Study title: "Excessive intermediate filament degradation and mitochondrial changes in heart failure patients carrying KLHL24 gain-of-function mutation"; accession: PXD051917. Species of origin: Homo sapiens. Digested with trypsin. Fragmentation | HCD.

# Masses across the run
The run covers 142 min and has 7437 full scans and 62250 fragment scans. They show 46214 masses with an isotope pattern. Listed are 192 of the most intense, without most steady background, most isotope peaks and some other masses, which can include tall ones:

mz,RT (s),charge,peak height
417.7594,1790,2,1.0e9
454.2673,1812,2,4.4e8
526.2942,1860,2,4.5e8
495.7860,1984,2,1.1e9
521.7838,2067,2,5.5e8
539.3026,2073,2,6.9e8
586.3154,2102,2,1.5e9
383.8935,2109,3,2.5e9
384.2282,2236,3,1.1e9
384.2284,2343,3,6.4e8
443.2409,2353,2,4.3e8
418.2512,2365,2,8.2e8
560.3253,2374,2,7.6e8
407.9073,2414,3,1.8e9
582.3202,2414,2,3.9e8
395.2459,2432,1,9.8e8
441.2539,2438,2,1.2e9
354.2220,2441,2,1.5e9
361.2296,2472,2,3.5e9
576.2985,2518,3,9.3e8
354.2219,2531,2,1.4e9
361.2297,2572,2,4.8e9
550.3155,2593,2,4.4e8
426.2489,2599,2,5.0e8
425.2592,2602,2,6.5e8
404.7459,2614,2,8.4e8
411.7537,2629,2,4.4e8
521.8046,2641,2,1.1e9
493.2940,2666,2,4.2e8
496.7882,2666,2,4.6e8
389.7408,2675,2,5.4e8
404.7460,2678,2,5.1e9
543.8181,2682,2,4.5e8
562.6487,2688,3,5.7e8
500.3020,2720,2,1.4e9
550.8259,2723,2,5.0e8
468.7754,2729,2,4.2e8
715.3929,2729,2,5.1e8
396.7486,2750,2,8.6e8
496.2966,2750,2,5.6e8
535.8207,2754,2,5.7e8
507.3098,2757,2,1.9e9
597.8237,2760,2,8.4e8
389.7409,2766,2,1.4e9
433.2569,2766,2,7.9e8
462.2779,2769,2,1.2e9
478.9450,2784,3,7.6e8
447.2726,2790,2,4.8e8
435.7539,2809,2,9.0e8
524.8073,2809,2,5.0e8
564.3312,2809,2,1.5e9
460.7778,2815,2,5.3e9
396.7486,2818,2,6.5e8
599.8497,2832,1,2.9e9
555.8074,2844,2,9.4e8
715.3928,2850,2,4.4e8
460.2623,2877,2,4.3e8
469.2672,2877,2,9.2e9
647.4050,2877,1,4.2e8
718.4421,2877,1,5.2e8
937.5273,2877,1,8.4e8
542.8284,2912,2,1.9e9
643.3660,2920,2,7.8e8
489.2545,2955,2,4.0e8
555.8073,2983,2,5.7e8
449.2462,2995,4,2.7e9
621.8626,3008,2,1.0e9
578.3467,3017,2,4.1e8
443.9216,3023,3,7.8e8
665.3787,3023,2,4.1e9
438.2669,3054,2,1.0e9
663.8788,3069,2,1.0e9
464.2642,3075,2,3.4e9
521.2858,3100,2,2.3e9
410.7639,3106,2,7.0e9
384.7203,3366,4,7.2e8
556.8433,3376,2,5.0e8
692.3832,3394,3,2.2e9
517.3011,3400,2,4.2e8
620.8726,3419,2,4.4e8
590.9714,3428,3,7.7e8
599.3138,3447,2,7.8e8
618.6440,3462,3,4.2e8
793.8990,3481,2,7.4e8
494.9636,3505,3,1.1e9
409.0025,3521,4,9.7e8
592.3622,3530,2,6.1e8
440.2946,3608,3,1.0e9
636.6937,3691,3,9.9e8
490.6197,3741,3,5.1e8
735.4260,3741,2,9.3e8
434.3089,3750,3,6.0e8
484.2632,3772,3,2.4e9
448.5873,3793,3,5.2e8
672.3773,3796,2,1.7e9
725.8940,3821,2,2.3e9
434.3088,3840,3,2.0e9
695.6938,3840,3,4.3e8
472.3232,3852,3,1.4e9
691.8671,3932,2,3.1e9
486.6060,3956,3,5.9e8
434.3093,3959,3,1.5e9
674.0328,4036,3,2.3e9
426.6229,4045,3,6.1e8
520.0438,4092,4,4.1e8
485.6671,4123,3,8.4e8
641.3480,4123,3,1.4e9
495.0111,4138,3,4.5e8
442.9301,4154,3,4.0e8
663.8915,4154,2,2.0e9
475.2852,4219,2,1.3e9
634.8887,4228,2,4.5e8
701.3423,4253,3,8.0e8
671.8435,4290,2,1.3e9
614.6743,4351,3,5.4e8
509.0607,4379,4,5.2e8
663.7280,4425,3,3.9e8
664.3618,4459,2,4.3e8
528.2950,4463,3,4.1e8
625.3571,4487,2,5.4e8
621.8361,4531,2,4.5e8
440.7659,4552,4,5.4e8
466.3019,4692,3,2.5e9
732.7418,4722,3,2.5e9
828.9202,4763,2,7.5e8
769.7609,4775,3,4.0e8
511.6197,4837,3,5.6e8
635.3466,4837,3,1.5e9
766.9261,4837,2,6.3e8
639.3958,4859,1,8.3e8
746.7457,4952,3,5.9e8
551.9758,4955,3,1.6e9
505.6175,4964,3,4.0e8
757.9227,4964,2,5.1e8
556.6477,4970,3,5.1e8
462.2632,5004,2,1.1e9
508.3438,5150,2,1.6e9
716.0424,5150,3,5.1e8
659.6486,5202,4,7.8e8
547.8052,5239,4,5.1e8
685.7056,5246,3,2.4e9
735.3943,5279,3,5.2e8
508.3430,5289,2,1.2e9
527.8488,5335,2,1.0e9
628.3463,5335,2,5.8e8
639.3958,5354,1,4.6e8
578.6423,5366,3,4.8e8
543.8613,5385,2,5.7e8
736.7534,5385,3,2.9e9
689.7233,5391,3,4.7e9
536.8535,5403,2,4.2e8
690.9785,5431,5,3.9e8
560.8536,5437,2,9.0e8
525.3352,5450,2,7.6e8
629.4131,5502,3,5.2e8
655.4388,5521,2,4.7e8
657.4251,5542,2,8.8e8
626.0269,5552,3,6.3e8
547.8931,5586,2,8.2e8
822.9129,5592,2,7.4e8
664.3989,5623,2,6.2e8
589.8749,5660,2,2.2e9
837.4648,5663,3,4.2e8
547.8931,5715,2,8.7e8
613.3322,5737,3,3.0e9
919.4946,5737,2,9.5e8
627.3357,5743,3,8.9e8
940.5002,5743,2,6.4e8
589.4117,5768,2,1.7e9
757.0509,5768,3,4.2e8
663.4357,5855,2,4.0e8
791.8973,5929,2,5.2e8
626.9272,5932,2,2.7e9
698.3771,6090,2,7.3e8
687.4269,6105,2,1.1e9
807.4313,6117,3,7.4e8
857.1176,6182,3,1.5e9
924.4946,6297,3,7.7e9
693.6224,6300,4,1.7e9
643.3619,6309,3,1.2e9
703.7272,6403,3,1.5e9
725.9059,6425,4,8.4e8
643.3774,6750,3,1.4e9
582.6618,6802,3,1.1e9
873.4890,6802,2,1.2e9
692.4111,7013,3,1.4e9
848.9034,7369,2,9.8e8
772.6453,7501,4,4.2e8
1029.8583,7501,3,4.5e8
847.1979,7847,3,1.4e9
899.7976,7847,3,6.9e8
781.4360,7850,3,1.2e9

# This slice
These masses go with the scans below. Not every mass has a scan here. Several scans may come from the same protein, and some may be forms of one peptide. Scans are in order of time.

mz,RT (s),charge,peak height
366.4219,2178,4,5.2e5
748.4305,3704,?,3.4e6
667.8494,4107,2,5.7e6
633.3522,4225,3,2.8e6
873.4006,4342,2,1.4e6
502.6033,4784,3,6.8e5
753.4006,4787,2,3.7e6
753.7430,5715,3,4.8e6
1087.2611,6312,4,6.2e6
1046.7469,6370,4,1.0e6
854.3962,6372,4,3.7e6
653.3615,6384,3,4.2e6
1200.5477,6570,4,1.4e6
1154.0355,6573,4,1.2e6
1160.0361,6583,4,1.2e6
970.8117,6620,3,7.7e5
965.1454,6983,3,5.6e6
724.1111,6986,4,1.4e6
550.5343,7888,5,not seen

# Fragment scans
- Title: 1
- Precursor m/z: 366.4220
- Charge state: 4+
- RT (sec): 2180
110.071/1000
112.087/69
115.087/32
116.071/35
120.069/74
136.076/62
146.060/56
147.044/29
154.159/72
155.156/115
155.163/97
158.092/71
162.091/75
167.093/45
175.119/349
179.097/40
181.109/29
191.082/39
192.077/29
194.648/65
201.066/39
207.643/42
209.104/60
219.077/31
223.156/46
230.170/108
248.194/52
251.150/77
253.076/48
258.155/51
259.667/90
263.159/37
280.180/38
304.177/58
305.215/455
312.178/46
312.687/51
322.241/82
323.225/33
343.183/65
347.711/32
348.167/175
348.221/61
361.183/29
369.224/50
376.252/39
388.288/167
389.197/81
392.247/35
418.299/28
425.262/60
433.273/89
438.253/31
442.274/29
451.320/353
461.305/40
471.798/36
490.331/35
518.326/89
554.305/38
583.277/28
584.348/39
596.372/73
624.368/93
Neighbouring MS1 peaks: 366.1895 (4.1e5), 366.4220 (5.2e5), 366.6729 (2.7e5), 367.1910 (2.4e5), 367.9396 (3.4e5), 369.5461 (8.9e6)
Identified fragments:
175.119	y1 +R
433.273	b1 +[+304.2071]-Q
343.183	b3++ +HD
158.092	y1-NH3
110.071	imm H
112.087	imm R-NH3
305.215	whole tag
Peptide matches:
  [+304.2071]-QHDM[+15.9949]GHMMR	long shot, 35%
  [+304.2071]-QHDMGHM[+15.9949]MR	long shot, 35%
  [+304.2071]-QHDMGHMM[+15.9949]R	long shot, 15%
  another sequence or form	long shot, 15%
Same sequence; the site is what is uncertain.
From: Fibronectin (FN1, P02751)

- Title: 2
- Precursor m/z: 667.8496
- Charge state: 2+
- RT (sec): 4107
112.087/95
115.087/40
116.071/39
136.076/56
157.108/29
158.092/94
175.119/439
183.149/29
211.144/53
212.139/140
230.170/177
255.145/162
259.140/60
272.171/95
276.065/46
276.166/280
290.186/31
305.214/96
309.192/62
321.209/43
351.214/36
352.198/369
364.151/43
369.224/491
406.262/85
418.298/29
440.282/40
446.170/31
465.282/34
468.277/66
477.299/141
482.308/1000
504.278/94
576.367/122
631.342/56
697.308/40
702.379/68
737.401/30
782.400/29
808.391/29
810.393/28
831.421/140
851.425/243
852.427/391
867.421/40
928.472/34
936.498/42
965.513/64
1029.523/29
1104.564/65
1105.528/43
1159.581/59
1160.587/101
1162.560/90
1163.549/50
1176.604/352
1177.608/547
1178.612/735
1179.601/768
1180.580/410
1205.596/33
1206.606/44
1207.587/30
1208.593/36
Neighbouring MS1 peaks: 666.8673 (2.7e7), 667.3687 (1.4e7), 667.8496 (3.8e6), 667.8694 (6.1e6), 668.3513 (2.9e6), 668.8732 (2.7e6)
Identified fragments:
175.119	y1 +R
276.166	y2 +T
504.278	y4 +VE
867.421	y7 +YAE
468.277	b1 +[+304.2071]-Y
631.342	b2 +Y
702.379	b3 +A
831.421	b4 +E
1160.587	b7 +VET
157.108	y1-H2O
158.092	y1-NH3
259.140	y2-NH3
440.282	a1
112.087	imm R-NH3
136.076	imm Y
305.214	whole tag
Peptide matches:
  [+304.2071]-YYAEVETR	near certain, 99%
From: Exocyst complex component 2 (EXOC2, Q96KP1)
Apparently also in the isolation window: [+304.2071]-TAVC[+57.0215]DIPPR, 2+, precursor 666.87. Ions: y2 272.171, y3 369.224, b2 477.299, y4 482.308, b3 576.367, b5 851.425

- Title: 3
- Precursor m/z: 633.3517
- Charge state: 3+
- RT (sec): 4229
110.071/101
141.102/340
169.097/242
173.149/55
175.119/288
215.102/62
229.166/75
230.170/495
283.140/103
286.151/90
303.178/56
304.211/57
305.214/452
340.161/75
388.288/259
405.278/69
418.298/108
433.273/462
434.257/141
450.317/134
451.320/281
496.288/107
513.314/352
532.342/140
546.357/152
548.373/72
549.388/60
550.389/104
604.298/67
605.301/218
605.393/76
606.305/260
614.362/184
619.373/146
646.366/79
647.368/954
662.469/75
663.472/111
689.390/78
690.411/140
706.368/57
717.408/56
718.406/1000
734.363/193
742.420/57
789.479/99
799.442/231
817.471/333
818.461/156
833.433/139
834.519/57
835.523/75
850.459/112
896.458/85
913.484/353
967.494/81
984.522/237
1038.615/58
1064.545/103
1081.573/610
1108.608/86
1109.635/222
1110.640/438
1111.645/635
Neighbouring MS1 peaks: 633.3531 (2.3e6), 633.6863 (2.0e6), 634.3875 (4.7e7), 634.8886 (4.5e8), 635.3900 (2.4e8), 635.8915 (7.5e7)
Identified fragments:
175.119	y1 +R
303.178	y2 +Q
513.314	y4 +PI
614.362	y5 +T
742.420	y6 +Q
799.442	y7 +G
913.484	y8 +N
984.522	y9 +A
1081.573	y10 +P
433.273	b1 +[+304.2071]-Q
532.342	b2 +V
647.368	b3 +D
718.406	b4 +A
817.471	b5 +V
286.151	y2-NH3
496.288	y4-NH3
896.458	y8-NH3
967.494	y9-NH3
1064.545	y10-NH3
405.278	a1
619.373	a3
690.411	a4
789.479	a5
141.102	int PA-CO
169.097	int PA
215.102	int VD
283.140	int PAN
340.161	int PANG
305.214	whole tag
Peptide matches:
  [+304.2071]-QVDAVPANGQTPIQR	near certain, 99%
From: Fibronectin (FN1, P02751)

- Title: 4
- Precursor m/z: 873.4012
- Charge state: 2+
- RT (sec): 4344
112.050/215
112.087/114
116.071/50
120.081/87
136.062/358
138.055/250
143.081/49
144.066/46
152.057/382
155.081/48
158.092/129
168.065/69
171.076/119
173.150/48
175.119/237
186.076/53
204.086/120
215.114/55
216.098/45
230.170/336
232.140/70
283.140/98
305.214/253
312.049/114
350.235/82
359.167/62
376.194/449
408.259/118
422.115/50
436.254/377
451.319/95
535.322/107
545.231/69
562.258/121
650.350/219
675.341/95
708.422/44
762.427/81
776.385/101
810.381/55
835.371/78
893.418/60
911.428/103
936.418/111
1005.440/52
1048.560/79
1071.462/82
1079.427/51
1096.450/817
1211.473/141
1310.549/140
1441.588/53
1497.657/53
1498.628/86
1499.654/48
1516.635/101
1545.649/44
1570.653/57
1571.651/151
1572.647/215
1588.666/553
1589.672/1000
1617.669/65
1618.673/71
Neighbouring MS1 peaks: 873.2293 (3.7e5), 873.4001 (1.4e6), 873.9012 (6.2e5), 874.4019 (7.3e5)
Identified fragments:
175.119	y1 +R
232.140	y2 +G
376.194	y4 +GS
562.258	y6 +GE
675.341	y7 +L
835.371	y8 +C[+57.0215]
936.418	y9 +T
1096.450	y10 +C[+57.0215]
1211.473	y11 +D
1310.549	y12 +V
436.254	b1 +[+304.2071]-M
535.322	b2 +V
650.350	b3 +D
810.381	b4 +C[+57.0215]
911.428	b5 +T
1071.462	b6 +C[+57.0215]
158.092	y1-NH3
215.114	y2-NH3
359.167	y4-NH3
545.231	y6-NH3
1079.427	y10-NH3
893.418	b5-H2O
408.259	a1
422.115	int C[+57.0215]TC[+57.0215]
112.087	imm R-NH3
305.214	whole tag
Peptide matches:
  [+304.2071]-MVDC[+57.0215]TC[+57.0215]LGEGSGR	near certain, 99%
From: Fibronectin (FN1, P02751)

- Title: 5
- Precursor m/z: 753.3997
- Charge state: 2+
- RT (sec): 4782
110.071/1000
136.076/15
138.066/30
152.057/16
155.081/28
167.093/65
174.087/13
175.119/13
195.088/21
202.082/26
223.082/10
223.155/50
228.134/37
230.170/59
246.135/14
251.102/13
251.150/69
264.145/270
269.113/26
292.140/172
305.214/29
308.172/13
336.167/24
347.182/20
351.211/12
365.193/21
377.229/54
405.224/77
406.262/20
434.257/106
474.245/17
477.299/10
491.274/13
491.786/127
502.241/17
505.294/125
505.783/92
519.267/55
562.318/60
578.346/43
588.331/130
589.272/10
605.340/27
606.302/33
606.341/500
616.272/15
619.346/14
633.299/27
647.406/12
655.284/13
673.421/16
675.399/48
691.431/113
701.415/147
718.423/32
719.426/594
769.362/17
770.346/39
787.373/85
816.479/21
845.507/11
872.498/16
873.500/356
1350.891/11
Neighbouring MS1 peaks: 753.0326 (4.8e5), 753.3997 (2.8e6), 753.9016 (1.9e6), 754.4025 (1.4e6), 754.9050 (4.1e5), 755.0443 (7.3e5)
Identified fragments:
269.113	y2 +SY
633.299	y5 +HLN
787.373	y7 +PG
434.257	b1 +[+304.2071]-E
505.294	b2 +A
606.341	b3 +T
719.426	b4 +I
816.479	b5 +P
873.500	b6 +G
505.783	b7++ +H
619.346	b9++ +LN
251.102	y2-H2O
616.272	y5-NH3
769.362	y7-H2O
770.346	y7-NH3
588.331	b3-H2O
701.415	b4-H2O
406.262	a1
477.299	a2
578.346	a3
691.431	a4
845.507	a6
155.081	int PG
167.093	int GH-CO
174.087	int NS-CO
195.088	int GH
202.082	int NS
223.155	int HL-CO
228.134	int LN
251.150	int HL
292.140	int PGH
308.172	int GHL
365.193	int HLN
405.224	int IPGH
519.267	int PGHLN
606.302	int PGHLNS
110.071	imm H
136.076	imm Y
305.214	whole tag
Peptide matches:
  [+304.2071]-EATIPGHLNSY	near certain, 99%
From: Fibronectin (FN1, P02751)

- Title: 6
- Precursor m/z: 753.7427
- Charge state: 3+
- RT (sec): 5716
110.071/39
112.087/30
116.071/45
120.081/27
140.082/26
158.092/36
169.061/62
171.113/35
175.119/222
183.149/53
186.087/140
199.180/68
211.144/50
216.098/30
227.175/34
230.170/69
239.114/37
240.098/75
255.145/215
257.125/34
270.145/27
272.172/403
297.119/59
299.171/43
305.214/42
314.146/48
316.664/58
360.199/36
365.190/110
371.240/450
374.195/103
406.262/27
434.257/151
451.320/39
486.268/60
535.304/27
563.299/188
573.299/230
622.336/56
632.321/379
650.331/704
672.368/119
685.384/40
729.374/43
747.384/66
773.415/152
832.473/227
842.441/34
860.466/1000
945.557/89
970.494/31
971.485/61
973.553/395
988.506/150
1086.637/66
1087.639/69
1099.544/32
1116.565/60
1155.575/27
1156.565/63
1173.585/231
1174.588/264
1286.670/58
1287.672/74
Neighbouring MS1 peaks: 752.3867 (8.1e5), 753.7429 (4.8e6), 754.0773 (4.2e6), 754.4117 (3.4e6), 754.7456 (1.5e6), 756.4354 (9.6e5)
Identified fragments:
175.119	y1 +R
272.172	y2 +P
371.240	y3 +V
486.268	y4 +D
573.299	y5 +S
672.368	y6 +V
773.415	y7 +T
988.506	y9 +QS
1116.565	y10 +Q
1173.585	y11 +G
1286.670	y12 +I
434.257	b1 +[+304.2071]-E
563.299	b2 +E
650.331	b3 +S
747.384	b4 +P
860.466	b5 +L
973.553	b6 +L
1086.637	b7 +I
158.092	y1-NH3
255.145	y2-NH3
842.441	y8-H2O
970.494	y9-H2O
971.485	y9-NH3
1099.544	y10-NH3
1155.575	y11-H2O
1156.565	y11-NH3
632.321	b3-H2O
729.374	b4-H2O
406.262	a1
535.304	a2
622.336	a3
832.473	a5
945.557	a6
171.113	int IG
183.149	int PL-CO
186.087	int GQ
199.180	int LL-CO
211.144	int PL
216.098	int QS
227.175	int LL
257.125	int QQ
299.171	int IGQ
314.146	int GQQ
112.087	imm R-NH3
305.214	whole tag
1087.639	b7 13C
1174.588	y11 13C
1287.672	y12 13C
Peptide matches:
  [+304.2071]-EESPLLIGQQSTVSDVPR	near certain, 99%
From: Fibronectin (FN1, P02751)

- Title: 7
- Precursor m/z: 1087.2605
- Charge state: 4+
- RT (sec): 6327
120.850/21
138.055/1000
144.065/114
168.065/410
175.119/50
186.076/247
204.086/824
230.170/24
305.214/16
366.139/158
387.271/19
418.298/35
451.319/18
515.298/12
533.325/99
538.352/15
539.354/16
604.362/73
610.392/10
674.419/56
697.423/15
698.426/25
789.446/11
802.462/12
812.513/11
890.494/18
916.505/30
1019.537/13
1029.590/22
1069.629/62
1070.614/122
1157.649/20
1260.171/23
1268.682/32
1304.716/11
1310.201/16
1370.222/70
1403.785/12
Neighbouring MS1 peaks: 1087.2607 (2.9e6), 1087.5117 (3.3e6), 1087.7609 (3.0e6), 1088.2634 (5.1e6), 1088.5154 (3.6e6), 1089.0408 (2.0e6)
Identified fragments:
175.119	y1 +R
387.271	y3 +LV
674.419	y6 +STV
789.446	y7 +D
890.494	y8 +T
1019.537	y9 +E
418.298	b1 +[+304.2071]-L
533.325	b2 +D
604.362	b3 +A
802.462	b5 +PT
916.505	b6 +N
1029.590	b7 +L
1157.649	b8 +Q
1304.716	b9 +F
1403.785	b10 +V
138.055	HexNAc fragment
144.065	HexNAc fragment
168.065	HexNAc-2H2O
186.076	HexNAc-H2O
204.086	HexNAc
366.139	HexHexNAc
1268.682	Y0++
1370.222	Y1++
305.214	whole tag
Peptide matches:
  [+304.2071]-LDAPTNLQFVNETDSTVLVR carrying about 1810 Da of N-glycan of unsettled composition	very likely, 90%
From: Fibronectin (FN1, P02751)

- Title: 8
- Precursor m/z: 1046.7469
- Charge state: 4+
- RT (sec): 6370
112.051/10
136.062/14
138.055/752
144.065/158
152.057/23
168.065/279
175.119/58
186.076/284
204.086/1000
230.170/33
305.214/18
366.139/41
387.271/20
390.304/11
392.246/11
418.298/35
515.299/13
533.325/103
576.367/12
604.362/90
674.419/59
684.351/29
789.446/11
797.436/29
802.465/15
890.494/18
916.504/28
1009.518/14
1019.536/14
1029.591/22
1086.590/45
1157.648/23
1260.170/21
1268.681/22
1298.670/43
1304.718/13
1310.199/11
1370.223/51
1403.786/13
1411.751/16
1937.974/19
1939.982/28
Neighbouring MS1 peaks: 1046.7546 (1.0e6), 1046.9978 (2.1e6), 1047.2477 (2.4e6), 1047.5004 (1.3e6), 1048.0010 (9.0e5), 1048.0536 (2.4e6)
Identified fragments:
175.119	y1 +R
387.271	y3 +LV
674.419	y6 +STV
789.446	y7 +D
890.494	y8 +T
1019.536	y9 +E
418.298	b1 +[+304.2071]-L
533.325	b2 +D
604.362	b3 +A
802.465	b5 +PT
916.504	b6 +N
1029.591	b7 +L
1157.648	b8 +Q
1304.718	b9 +F
1403.786	b10 +V
390.304	a1
576.367	a3
138.055	HexNAc fragment
144.065	HexNAc fragment
168.065	HexNAc-2H2O
186.076	HexNAc-H2O
204.086	HexNAc
366.139	HexHexNAc
1268.681	Y0++
1370.223	Y1++
305.214	whole tag
Peptide matches:
  [+304.2071]-LDAPTNLQFVNETDSTVLVR, glycosylated (about 1648 Da of glycan, composition uncertain)	very likely, 90%
From: Fibronectin (FN1, P02751)

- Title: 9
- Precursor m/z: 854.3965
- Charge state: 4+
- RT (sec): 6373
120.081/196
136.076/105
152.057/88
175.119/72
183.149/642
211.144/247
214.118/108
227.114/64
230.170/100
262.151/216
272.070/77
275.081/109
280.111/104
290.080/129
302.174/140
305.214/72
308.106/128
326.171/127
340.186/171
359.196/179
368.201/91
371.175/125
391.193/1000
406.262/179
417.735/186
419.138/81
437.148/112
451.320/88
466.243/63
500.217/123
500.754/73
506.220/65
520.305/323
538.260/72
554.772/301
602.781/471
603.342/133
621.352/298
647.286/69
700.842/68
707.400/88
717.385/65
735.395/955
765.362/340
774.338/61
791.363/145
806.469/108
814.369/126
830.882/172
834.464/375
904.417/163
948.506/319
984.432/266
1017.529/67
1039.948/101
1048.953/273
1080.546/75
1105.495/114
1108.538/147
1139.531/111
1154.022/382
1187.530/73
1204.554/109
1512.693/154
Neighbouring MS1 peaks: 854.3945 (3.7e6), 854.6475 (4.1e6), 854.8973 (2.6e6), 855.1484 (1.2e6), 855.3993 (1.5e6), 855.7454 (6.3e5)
Identified fragments:
391.193	y3 +SRE
506.220	y4 +D
791.363	y6 +RE
1105.495	y9 +QAD
1204.554	y10 +V
602.781	y10++
765.362	y13++ +PLD
830.882	y14++ +M
904.417	y15++ +F
984.432	y16++ +C[+57.0215]
1048.953	y17++ +E
1154.022	y19++ +PI
406.262	b1 +[+304.2071]-T
520.305	b2 +N
621.352	b3 +T
735.395	b4 +N
834.464	b5 +V
948.506	b6 +N
1108.538	b7 +C[+57.0215]
1512.693	b23++
774.338	y6-NH3
1187.530	y10-NH3
1039.948	y17-H2O++
603.342	b3-H2O
717.385	b4-H2O
707.400	a4
806.469	a5
1080.546	a7
183.149	int PI-CO
211.144	int PI
214.118	int NV
272.070	int EC[+57.0215]-H2O
275.081	int NC[+57.0215]
280.111	int C[+57.0215]F-CO
290.080	int EC[+57.0215]
308.106	int C[+57.0215]F
326.171	int PLD
340.186	int PIE
371.175	int C[+57.0215]PI
419.138	int EC[+57.0215]F-H2O
437.148	int EC[+57.0215]F
500.217	int C[+57.0215]PIE
647.286	int PIEC[+57.0215]F
120.081	imm F
305.214	whole tag
Peptide matches:
  [+304.2071]-TNTNVNC[+57.0215]PIEC[+57.0215]FMPLDVQADREDSRE	near certain, 99%
From: Fibronectin (FN1, P02751)

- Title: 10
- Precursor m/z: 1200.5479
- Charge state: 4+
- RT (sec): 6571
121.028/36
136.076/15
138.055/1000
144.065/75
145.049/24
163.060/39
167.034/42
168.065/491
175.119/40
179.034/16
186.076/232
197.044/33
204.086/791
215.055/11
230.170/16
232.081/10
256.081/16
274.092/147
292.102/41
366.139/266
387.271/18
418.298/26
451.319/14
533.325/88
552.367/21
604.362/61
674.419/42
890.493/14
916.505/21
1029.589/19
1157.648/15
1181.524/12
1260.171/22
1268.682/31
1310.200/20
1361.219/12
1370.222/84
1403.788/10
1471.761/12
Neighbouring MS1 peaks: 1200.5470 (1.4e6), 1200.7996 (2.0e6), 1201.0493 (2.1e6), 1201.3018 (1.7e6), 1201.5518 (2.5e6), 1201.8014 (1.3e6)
Identified fragments:
175.119	y1 +R
387.271	y3 +LV
674.419	y6 +STV
890.493	y8 +TD
418.298	b1 +[+304.2071]-L
533.325	b2 +D
604.362	b3 +A
916.505	b6 +PTN
1029.589	b7 +L
1157.648	b8 +Q
1403.788	b10 +FV
138.055	HexNAc fragment
144.065	HexNAc fragment
168.065	HexNAc-2H2O
186.076	HexNAc-H2O
204.086	HexNAc
274.092	NeuAc-H2O
292.102	NeuAc
366.139	HexHexNAc
1268.682	Y0++
1370.222	Y1++
1471.761	Y2++
Peptide matches:
  [+304.2071]-LDAPTNLQFVNETDSTVLVR, glycosylated (about 2263 Da of glycan, composition uncertain)	very likely, 90%
From: Fibronectin (FN1, P02751)

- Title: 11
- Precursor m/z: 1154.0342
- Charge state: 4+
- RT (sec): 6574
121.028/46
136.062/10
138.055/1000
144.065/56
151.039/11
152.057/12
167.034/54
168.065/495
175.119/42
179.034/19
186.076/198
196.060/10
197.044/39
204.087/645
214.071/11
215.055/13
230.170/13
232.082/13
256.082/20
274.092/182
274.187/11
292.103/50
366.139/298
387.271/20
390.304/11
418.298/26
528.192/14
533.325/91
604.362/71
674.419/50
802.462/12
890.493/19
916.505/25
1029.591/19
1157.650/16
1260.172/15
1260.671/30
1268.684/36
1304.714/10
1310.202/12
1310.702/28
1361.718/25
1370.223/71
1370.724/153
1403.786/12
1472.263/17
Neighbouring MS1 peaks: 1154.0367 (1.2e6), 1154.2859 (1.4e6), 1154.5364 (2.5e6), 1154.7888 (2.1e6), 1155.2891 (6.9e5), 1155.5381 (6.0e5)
Identified fragments:
175.119	y1 +R
274.187	y2 +V
387.271	y3 +L
674.419	y6 +STV
890.493	y8 +TD
418.298	b1 +[+304.2071]-L
533.325	b2 +D
604.362	b3 +A
802.462	b5 +PT
916.505	b6 +N
1029.591	b7 +L
1157.650	b8 +Q
1304.714	b9 +F
1403.786	b10 +V
390.304	a1
138.055	HexNAc fragment
144.065	HexNAc fragment
168.065	HexNAc-2H2O
186.076	HexNAc-H2O
204.087	HexNAc
274.092	NeuAc-H2O
292.103	NeuAc
366.139	HexHexNAc
528.192	Hex2HexNAc
1268.684	Y0++
1370.223	Y1++
1370.724	Y1++ 13C
Peptide matches:
  [+304.2071]-LDAPTNLQFVN[+2075.7299]ETDSTVLVR as its M+1 isotope	very likely, 90%
From: Fibronectin (FN1, P02751)

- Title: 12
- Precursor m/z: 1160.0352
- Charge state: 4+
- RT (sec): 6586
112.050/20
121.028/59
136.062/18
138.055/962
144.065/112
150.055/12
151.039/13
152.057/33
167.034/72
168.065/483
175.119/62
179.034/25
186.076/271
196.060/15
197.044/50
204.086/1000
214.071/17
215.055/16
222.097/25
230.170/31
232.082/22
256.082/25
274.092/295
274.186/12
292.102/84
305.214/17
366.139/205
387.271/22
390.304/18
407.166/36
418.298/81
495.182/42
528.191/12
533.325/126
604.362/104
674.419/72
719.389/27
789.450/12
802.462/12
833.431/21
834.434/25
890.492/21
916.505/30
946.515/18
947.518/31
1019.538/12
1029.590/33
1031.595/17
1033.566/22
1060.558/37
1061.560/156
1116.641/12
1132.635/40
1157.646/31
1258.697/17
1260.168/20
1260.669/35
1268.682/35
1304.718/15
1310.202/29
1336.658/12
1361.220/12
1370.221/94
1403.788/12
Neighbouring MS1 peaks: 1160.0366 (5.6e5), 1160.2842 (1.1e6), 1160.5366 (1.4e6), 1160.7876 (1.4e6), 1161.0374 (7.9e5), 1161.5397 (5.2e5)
Identified fragments:
175.119	y1 +R
274.186	y2 +V
387.271	y3 +L
674.419	y6 +STV
789.450	y7 +D
890.492	y8 +T
1019.538	y9 +E
418.298	b1 +[+304.2071]-L
533.325	b2 +D
604.362	b3 +A
802.462	b5 +PT
916.505	b6 +N
1029.590	b7 +L
1157.646	b8 +Q
1304.718	b9 +F
1403.788	b10 +V
390.304	a1
138.055	HexNAc fragment
144.065	HexNAc fragment
168.065	HexNAc-2H2O
186.076	HexNAc-H2O
204.086	HexNAc
274.092	NeuAc-H2O
292.102	NeuAc
366.139	HexHexNAc
528.191	Hex2HexNAc
1268.682	Y0++
1370.221	Y1++
305.214	whole tag
Peptide matches:
  [+304.2071]-LDAPTNLQFVNETDSTVLVR plus an N-glycan near 2101 Da; its composition is open	very likely, 90%
From: Fibronectin (FN1, P02751)

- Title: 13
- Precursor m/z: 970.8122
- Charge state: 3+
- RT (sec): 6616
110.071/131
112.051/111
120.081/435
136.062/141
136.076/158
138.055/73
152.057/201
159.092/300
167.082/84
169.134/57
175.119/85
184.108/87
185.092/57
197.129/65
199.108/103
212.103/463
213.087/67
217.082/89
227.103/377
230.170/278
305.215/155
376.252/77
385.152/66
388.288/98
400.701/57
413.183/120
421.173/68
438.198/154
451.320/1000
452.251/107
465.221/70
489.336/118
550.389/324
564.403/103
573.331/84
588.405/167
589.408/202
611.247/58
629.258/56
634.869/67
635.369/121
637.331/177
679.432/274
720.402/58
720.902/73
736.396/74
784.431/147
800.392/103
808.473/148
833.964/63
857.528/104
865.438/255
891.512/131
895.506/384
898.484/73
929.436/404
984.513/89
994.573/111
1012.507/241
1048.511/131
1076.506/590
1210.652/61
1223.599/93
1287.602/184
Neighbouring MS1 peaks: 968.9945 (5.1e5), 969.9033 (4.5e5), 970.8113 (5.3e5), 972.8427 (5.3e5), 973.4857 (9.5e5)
Identified fragments:
451.320	y1 +K[+304.2071]
550.389	y2 +V
679.432	y3 +E
808.473	y4 +E
895.506	y5 +S
994.573	y6 +V
1210.652	y8 +SE
452.251	b1 +[+304.2071]-M[+15.9949]
637.331	b3 +GQ
800.392	b4 +Y
929.436	b5 +E
1076.506	b6 +F
1287.602	b8 +PN
573.331	b3-CH4SO
736.396	b4-CH4SO
865.438	b5-CH4SO
1012.507	b6-CH4SO
1223.599	b8-CH4SO
1048.511	a6
184.108	int PN-CO
199.108	int PE-CO
212.103	int PN
217.082	int SE
227.103	int PE
413.183	int PEW
421.173	int QYE
438.198	int PNPE
629.258	int PEWSE
120.081	imm F
136.076	imm Y
159.092	imm W
305.215	whole tag
Peptide matches:
  [+304.2071]-M[+15.9949]GQYEFPNPEWSEVSEEVK[+304.2071] as its M+1 isotope	near certain, 99%
From: MAP kinase-activated protein kinase 2 (MAPKAPK2, P49137)

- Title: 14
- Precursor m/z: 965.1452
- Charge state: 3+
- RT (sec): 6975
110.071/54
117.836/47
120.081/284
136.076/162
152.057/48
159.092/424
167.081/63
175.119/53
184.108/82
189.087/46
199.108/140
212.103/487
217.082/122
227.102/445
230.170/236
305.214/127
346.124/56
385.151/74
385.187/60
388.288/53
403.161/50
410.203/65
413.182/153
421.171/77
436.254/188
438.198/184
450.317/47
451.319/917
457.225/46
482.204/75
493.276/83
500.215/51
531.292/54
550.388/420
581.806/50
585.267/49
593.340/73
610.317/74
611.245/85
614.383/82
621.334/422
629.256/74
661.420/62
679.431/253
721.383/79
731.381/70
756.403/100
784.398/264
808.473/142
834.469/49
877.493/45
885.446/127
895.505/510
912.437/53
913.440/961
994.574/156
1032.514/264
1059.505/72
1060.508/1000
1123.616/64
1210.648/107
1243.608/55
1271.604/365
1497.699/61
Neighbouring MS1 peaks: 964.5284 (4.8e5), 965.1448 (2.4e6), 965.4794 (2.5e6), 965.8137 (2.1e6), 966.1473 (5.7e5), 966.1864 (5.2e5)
Identified fragments:
451.319	y1 +K[+304.2071]
550.388	y2 +V
679.431	y3 +E
808.473	y4 +E
895.505	y5 +S
994.574	y6 +V
1123.616	y7 +E
1210.648	y8 +S
436.254	b1 +[+304.2071]-M
493.276	b2 +G
621.334	b3 +Q
784.398	b4 +Y
913.440	b5 +E
1060.508	b6 +F
1271.604	b8 +PN
1497.699	b10 +PE
661.420	y3-H2O
877.493	y5-H2O
593.340	a3
756.403	a4
885.446	a5
1032.514	a6
1243.608	a8
184.108	int PN-CO
189.087	int SE-CO
199.108	int PE-CO
212.103	int PN
217.082	int SE
227.102	int PE
346.124	int SEE
385.151	int EWS-H2O
403.161	int EWS
413.182	int PEW
421.171	int QYE
438.198	int PNPE
500.215	int PEWS
629.256	int PEWSE
120.081	imm F
136.076	imm Y
159.092	imm W
305.214	whole tag
Peptide matches:
  [+304.2071]-MGQYEFPNPEWSEVSEEVK[+304.2071]	near certain, 99%
From: MAP kinase-activated protein kinase 2 (MAPKAPK2, P49137)

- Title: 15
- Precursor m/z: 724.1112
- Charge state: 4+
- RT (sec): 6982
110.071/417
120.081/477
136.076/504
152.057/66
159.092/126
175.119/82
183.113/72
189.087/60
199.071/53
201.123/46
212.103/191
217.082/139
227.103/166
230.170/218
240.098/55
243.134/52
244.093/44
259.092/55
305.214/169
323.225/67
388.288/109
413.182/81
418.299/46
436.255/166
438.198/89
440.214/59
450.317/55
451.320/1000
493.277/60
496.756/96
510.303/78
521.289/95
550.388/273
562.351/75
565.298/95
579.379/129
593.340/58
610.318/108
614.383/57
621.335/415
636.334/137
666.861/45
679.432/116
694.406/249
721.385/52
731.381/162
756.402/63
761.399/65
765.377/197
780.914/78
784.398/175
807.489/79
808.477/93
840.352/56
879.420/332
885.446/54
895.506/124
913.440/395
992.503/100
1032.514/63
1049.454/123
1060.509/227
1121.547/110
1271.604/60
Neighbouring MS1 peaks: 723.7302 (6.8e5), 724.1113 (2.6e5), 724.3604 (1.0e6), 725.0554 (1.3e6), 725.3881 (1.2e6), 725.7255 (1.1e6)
The same neutral mass as scan 14, at another charge and at about the same time. Shared peaks include scan 14's b5, b6, b8, y1, y2, y3, y4 and y5.
Identified fragments:
451.320	y1 +K[+304.2071]
550.388	y2 +V
679.432	y3 +E
808.477	y4 +E
895.506	y5 +S
436.255	b1 +[+304.2071]-M
493.277	b2 +G
621.335	b3 +Q
784.398	b4 +Y
913.440	b5 +E
1060.509	b6 +F
1271.604	b8 +PN
593.340	a3
756.402	a4
885.446	a5
1032.514	a6
189.087	int SE-CO
199.071	int SE-H2O
212.103	int PN
217.082	int SE
227.103	int PE
259.092	int EE
413.182	int PEW
438.198	int PNPE
120.081	imm F
136.076	imm Y
159.092	imm W
305.214	whole tag
Peptide matches:
  [+304.2071]-MGQYEFPNPEWSEVSEEVK[+304.2071]	near certain, 99%
From: MAP kinase-activated protein kinase 2 (MAPKAPK2, P49137)
Apparently also in the isolation window: [+304.2071]-MEAENLEQLIDQK[+304.2071], 3+, precursor 723.73. Ions: b2 565.298, y2 579.379, b3 636.334, y3 694.406, b4 765.377, y4 807.489, b5 879.420, b6 992.503, b7 1121.547

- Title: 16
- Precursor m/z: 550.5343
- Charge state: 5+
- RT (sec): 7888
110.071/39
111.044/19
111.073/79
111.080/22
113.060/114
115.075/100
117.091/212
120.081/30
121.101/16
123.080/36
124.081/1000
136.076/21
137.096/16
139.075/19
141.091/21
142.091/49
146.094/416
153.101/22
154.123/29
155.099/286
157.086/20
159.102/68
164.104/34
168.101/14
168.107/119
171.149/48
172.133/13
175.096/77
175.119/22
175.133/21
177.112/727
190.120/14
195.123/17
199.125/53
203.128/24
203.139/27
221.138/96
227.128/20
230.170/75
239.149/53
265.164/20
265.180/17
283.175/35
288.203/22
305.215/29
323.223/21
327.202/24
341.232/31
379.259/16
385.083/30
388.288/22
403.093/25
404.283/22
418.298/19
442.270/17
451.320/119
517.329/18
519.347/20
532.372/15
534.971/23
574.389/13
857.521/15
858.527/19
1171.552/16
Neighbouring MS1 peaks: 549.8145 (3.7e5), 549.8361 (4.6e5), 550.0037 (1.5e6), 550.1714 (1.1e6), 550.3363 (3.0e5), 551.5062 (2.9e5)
Identified fragments: -
Peptide matches: none found

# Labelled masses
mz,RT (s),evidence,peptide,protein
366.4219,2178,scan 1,[+304.2071]-QHDM[+15.9949]GHMMR (site uncertain),FN1
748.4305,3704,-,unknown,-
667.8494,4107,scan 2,[+304.2071]-YYAEVETR,EXOC2
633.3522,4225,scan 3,[+304.2071]-QVDAVPANGQTPIQR,FN1
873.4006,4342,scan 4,[+304.2071]-MVDC[+57.0215]TC[+57.0215]LGEGSGR,FN1
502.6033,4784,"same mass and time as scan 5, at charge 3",[+304.2071]-EATIPGHLNSY,FN1
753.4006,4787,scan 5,[+304.2071]-EATIPGHLNSY,FN1
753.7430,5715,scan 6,[+304.2071]-EESPLLIGQQSTVSDVPR,FN1
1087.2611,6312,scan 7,"[+304.2071]-LDAPTNLQFVNETDSTVLVR with an N-glycan of about 1810 Da, composition not settled",FN1
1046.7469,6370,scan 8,"[+304.2071]-LDAPTNLQFVNETDSTVLVR with an N-glycan of about 1648 Da, composition not settled",FN1
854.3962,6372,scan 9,[+304.2071]-TNTNVNC[+57.0215]PIEC[+57.0215]FMPLDVQADREDSRE,FN1
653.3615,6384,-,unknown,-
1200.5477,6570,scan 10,[+304.2071]-LDAPTNLQFVNETDSTVLVR carrying about 2263 Da of N-glycan of unsettled composition,FN1
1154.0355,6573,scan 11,[+304.2071]-LDAPTNLQFVN[+2075.7299]ETDSTVLVR as its M+1 isotope,FN1
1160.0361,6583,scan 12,[+304.2071]-LDAPTNLQFVNETDSTVLVR plus an N-glycan near 2101 Da; its composition is open,FN1
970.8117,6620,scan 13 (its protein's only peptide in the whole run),[+304.2071]-M[+15.9949]GQYEFPNPEWSEVSEEVK[+304.2071] as its M+1 isotope,MAPKAPK2 (rests on one peptide)
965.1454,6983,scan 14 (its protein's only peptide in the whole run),[+304.2071]-MGQYEFPNPEWSEVSEEVK[+304.2071],MAPKAPK2 (rests on one peptide)
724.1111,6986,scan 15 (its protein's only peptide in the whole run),[+304.2071]-MGQYEFPNPEWSEVSEEVK[+304.2071],MAPKAPK2 (rests on one peptide)
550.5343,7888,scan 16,unknown,-

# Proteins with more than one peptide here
- Scans 1, 3, 4, 5, 6, 7, 8, 9, 10, 11 and 12: 7 peptides of Fibronectin (FN1, P02751). These scans cover residues 210-222, 487-495, 656-666, 997-1016, 1526-1543, 1936-1950 and 2452-2477 of its 2477 residues.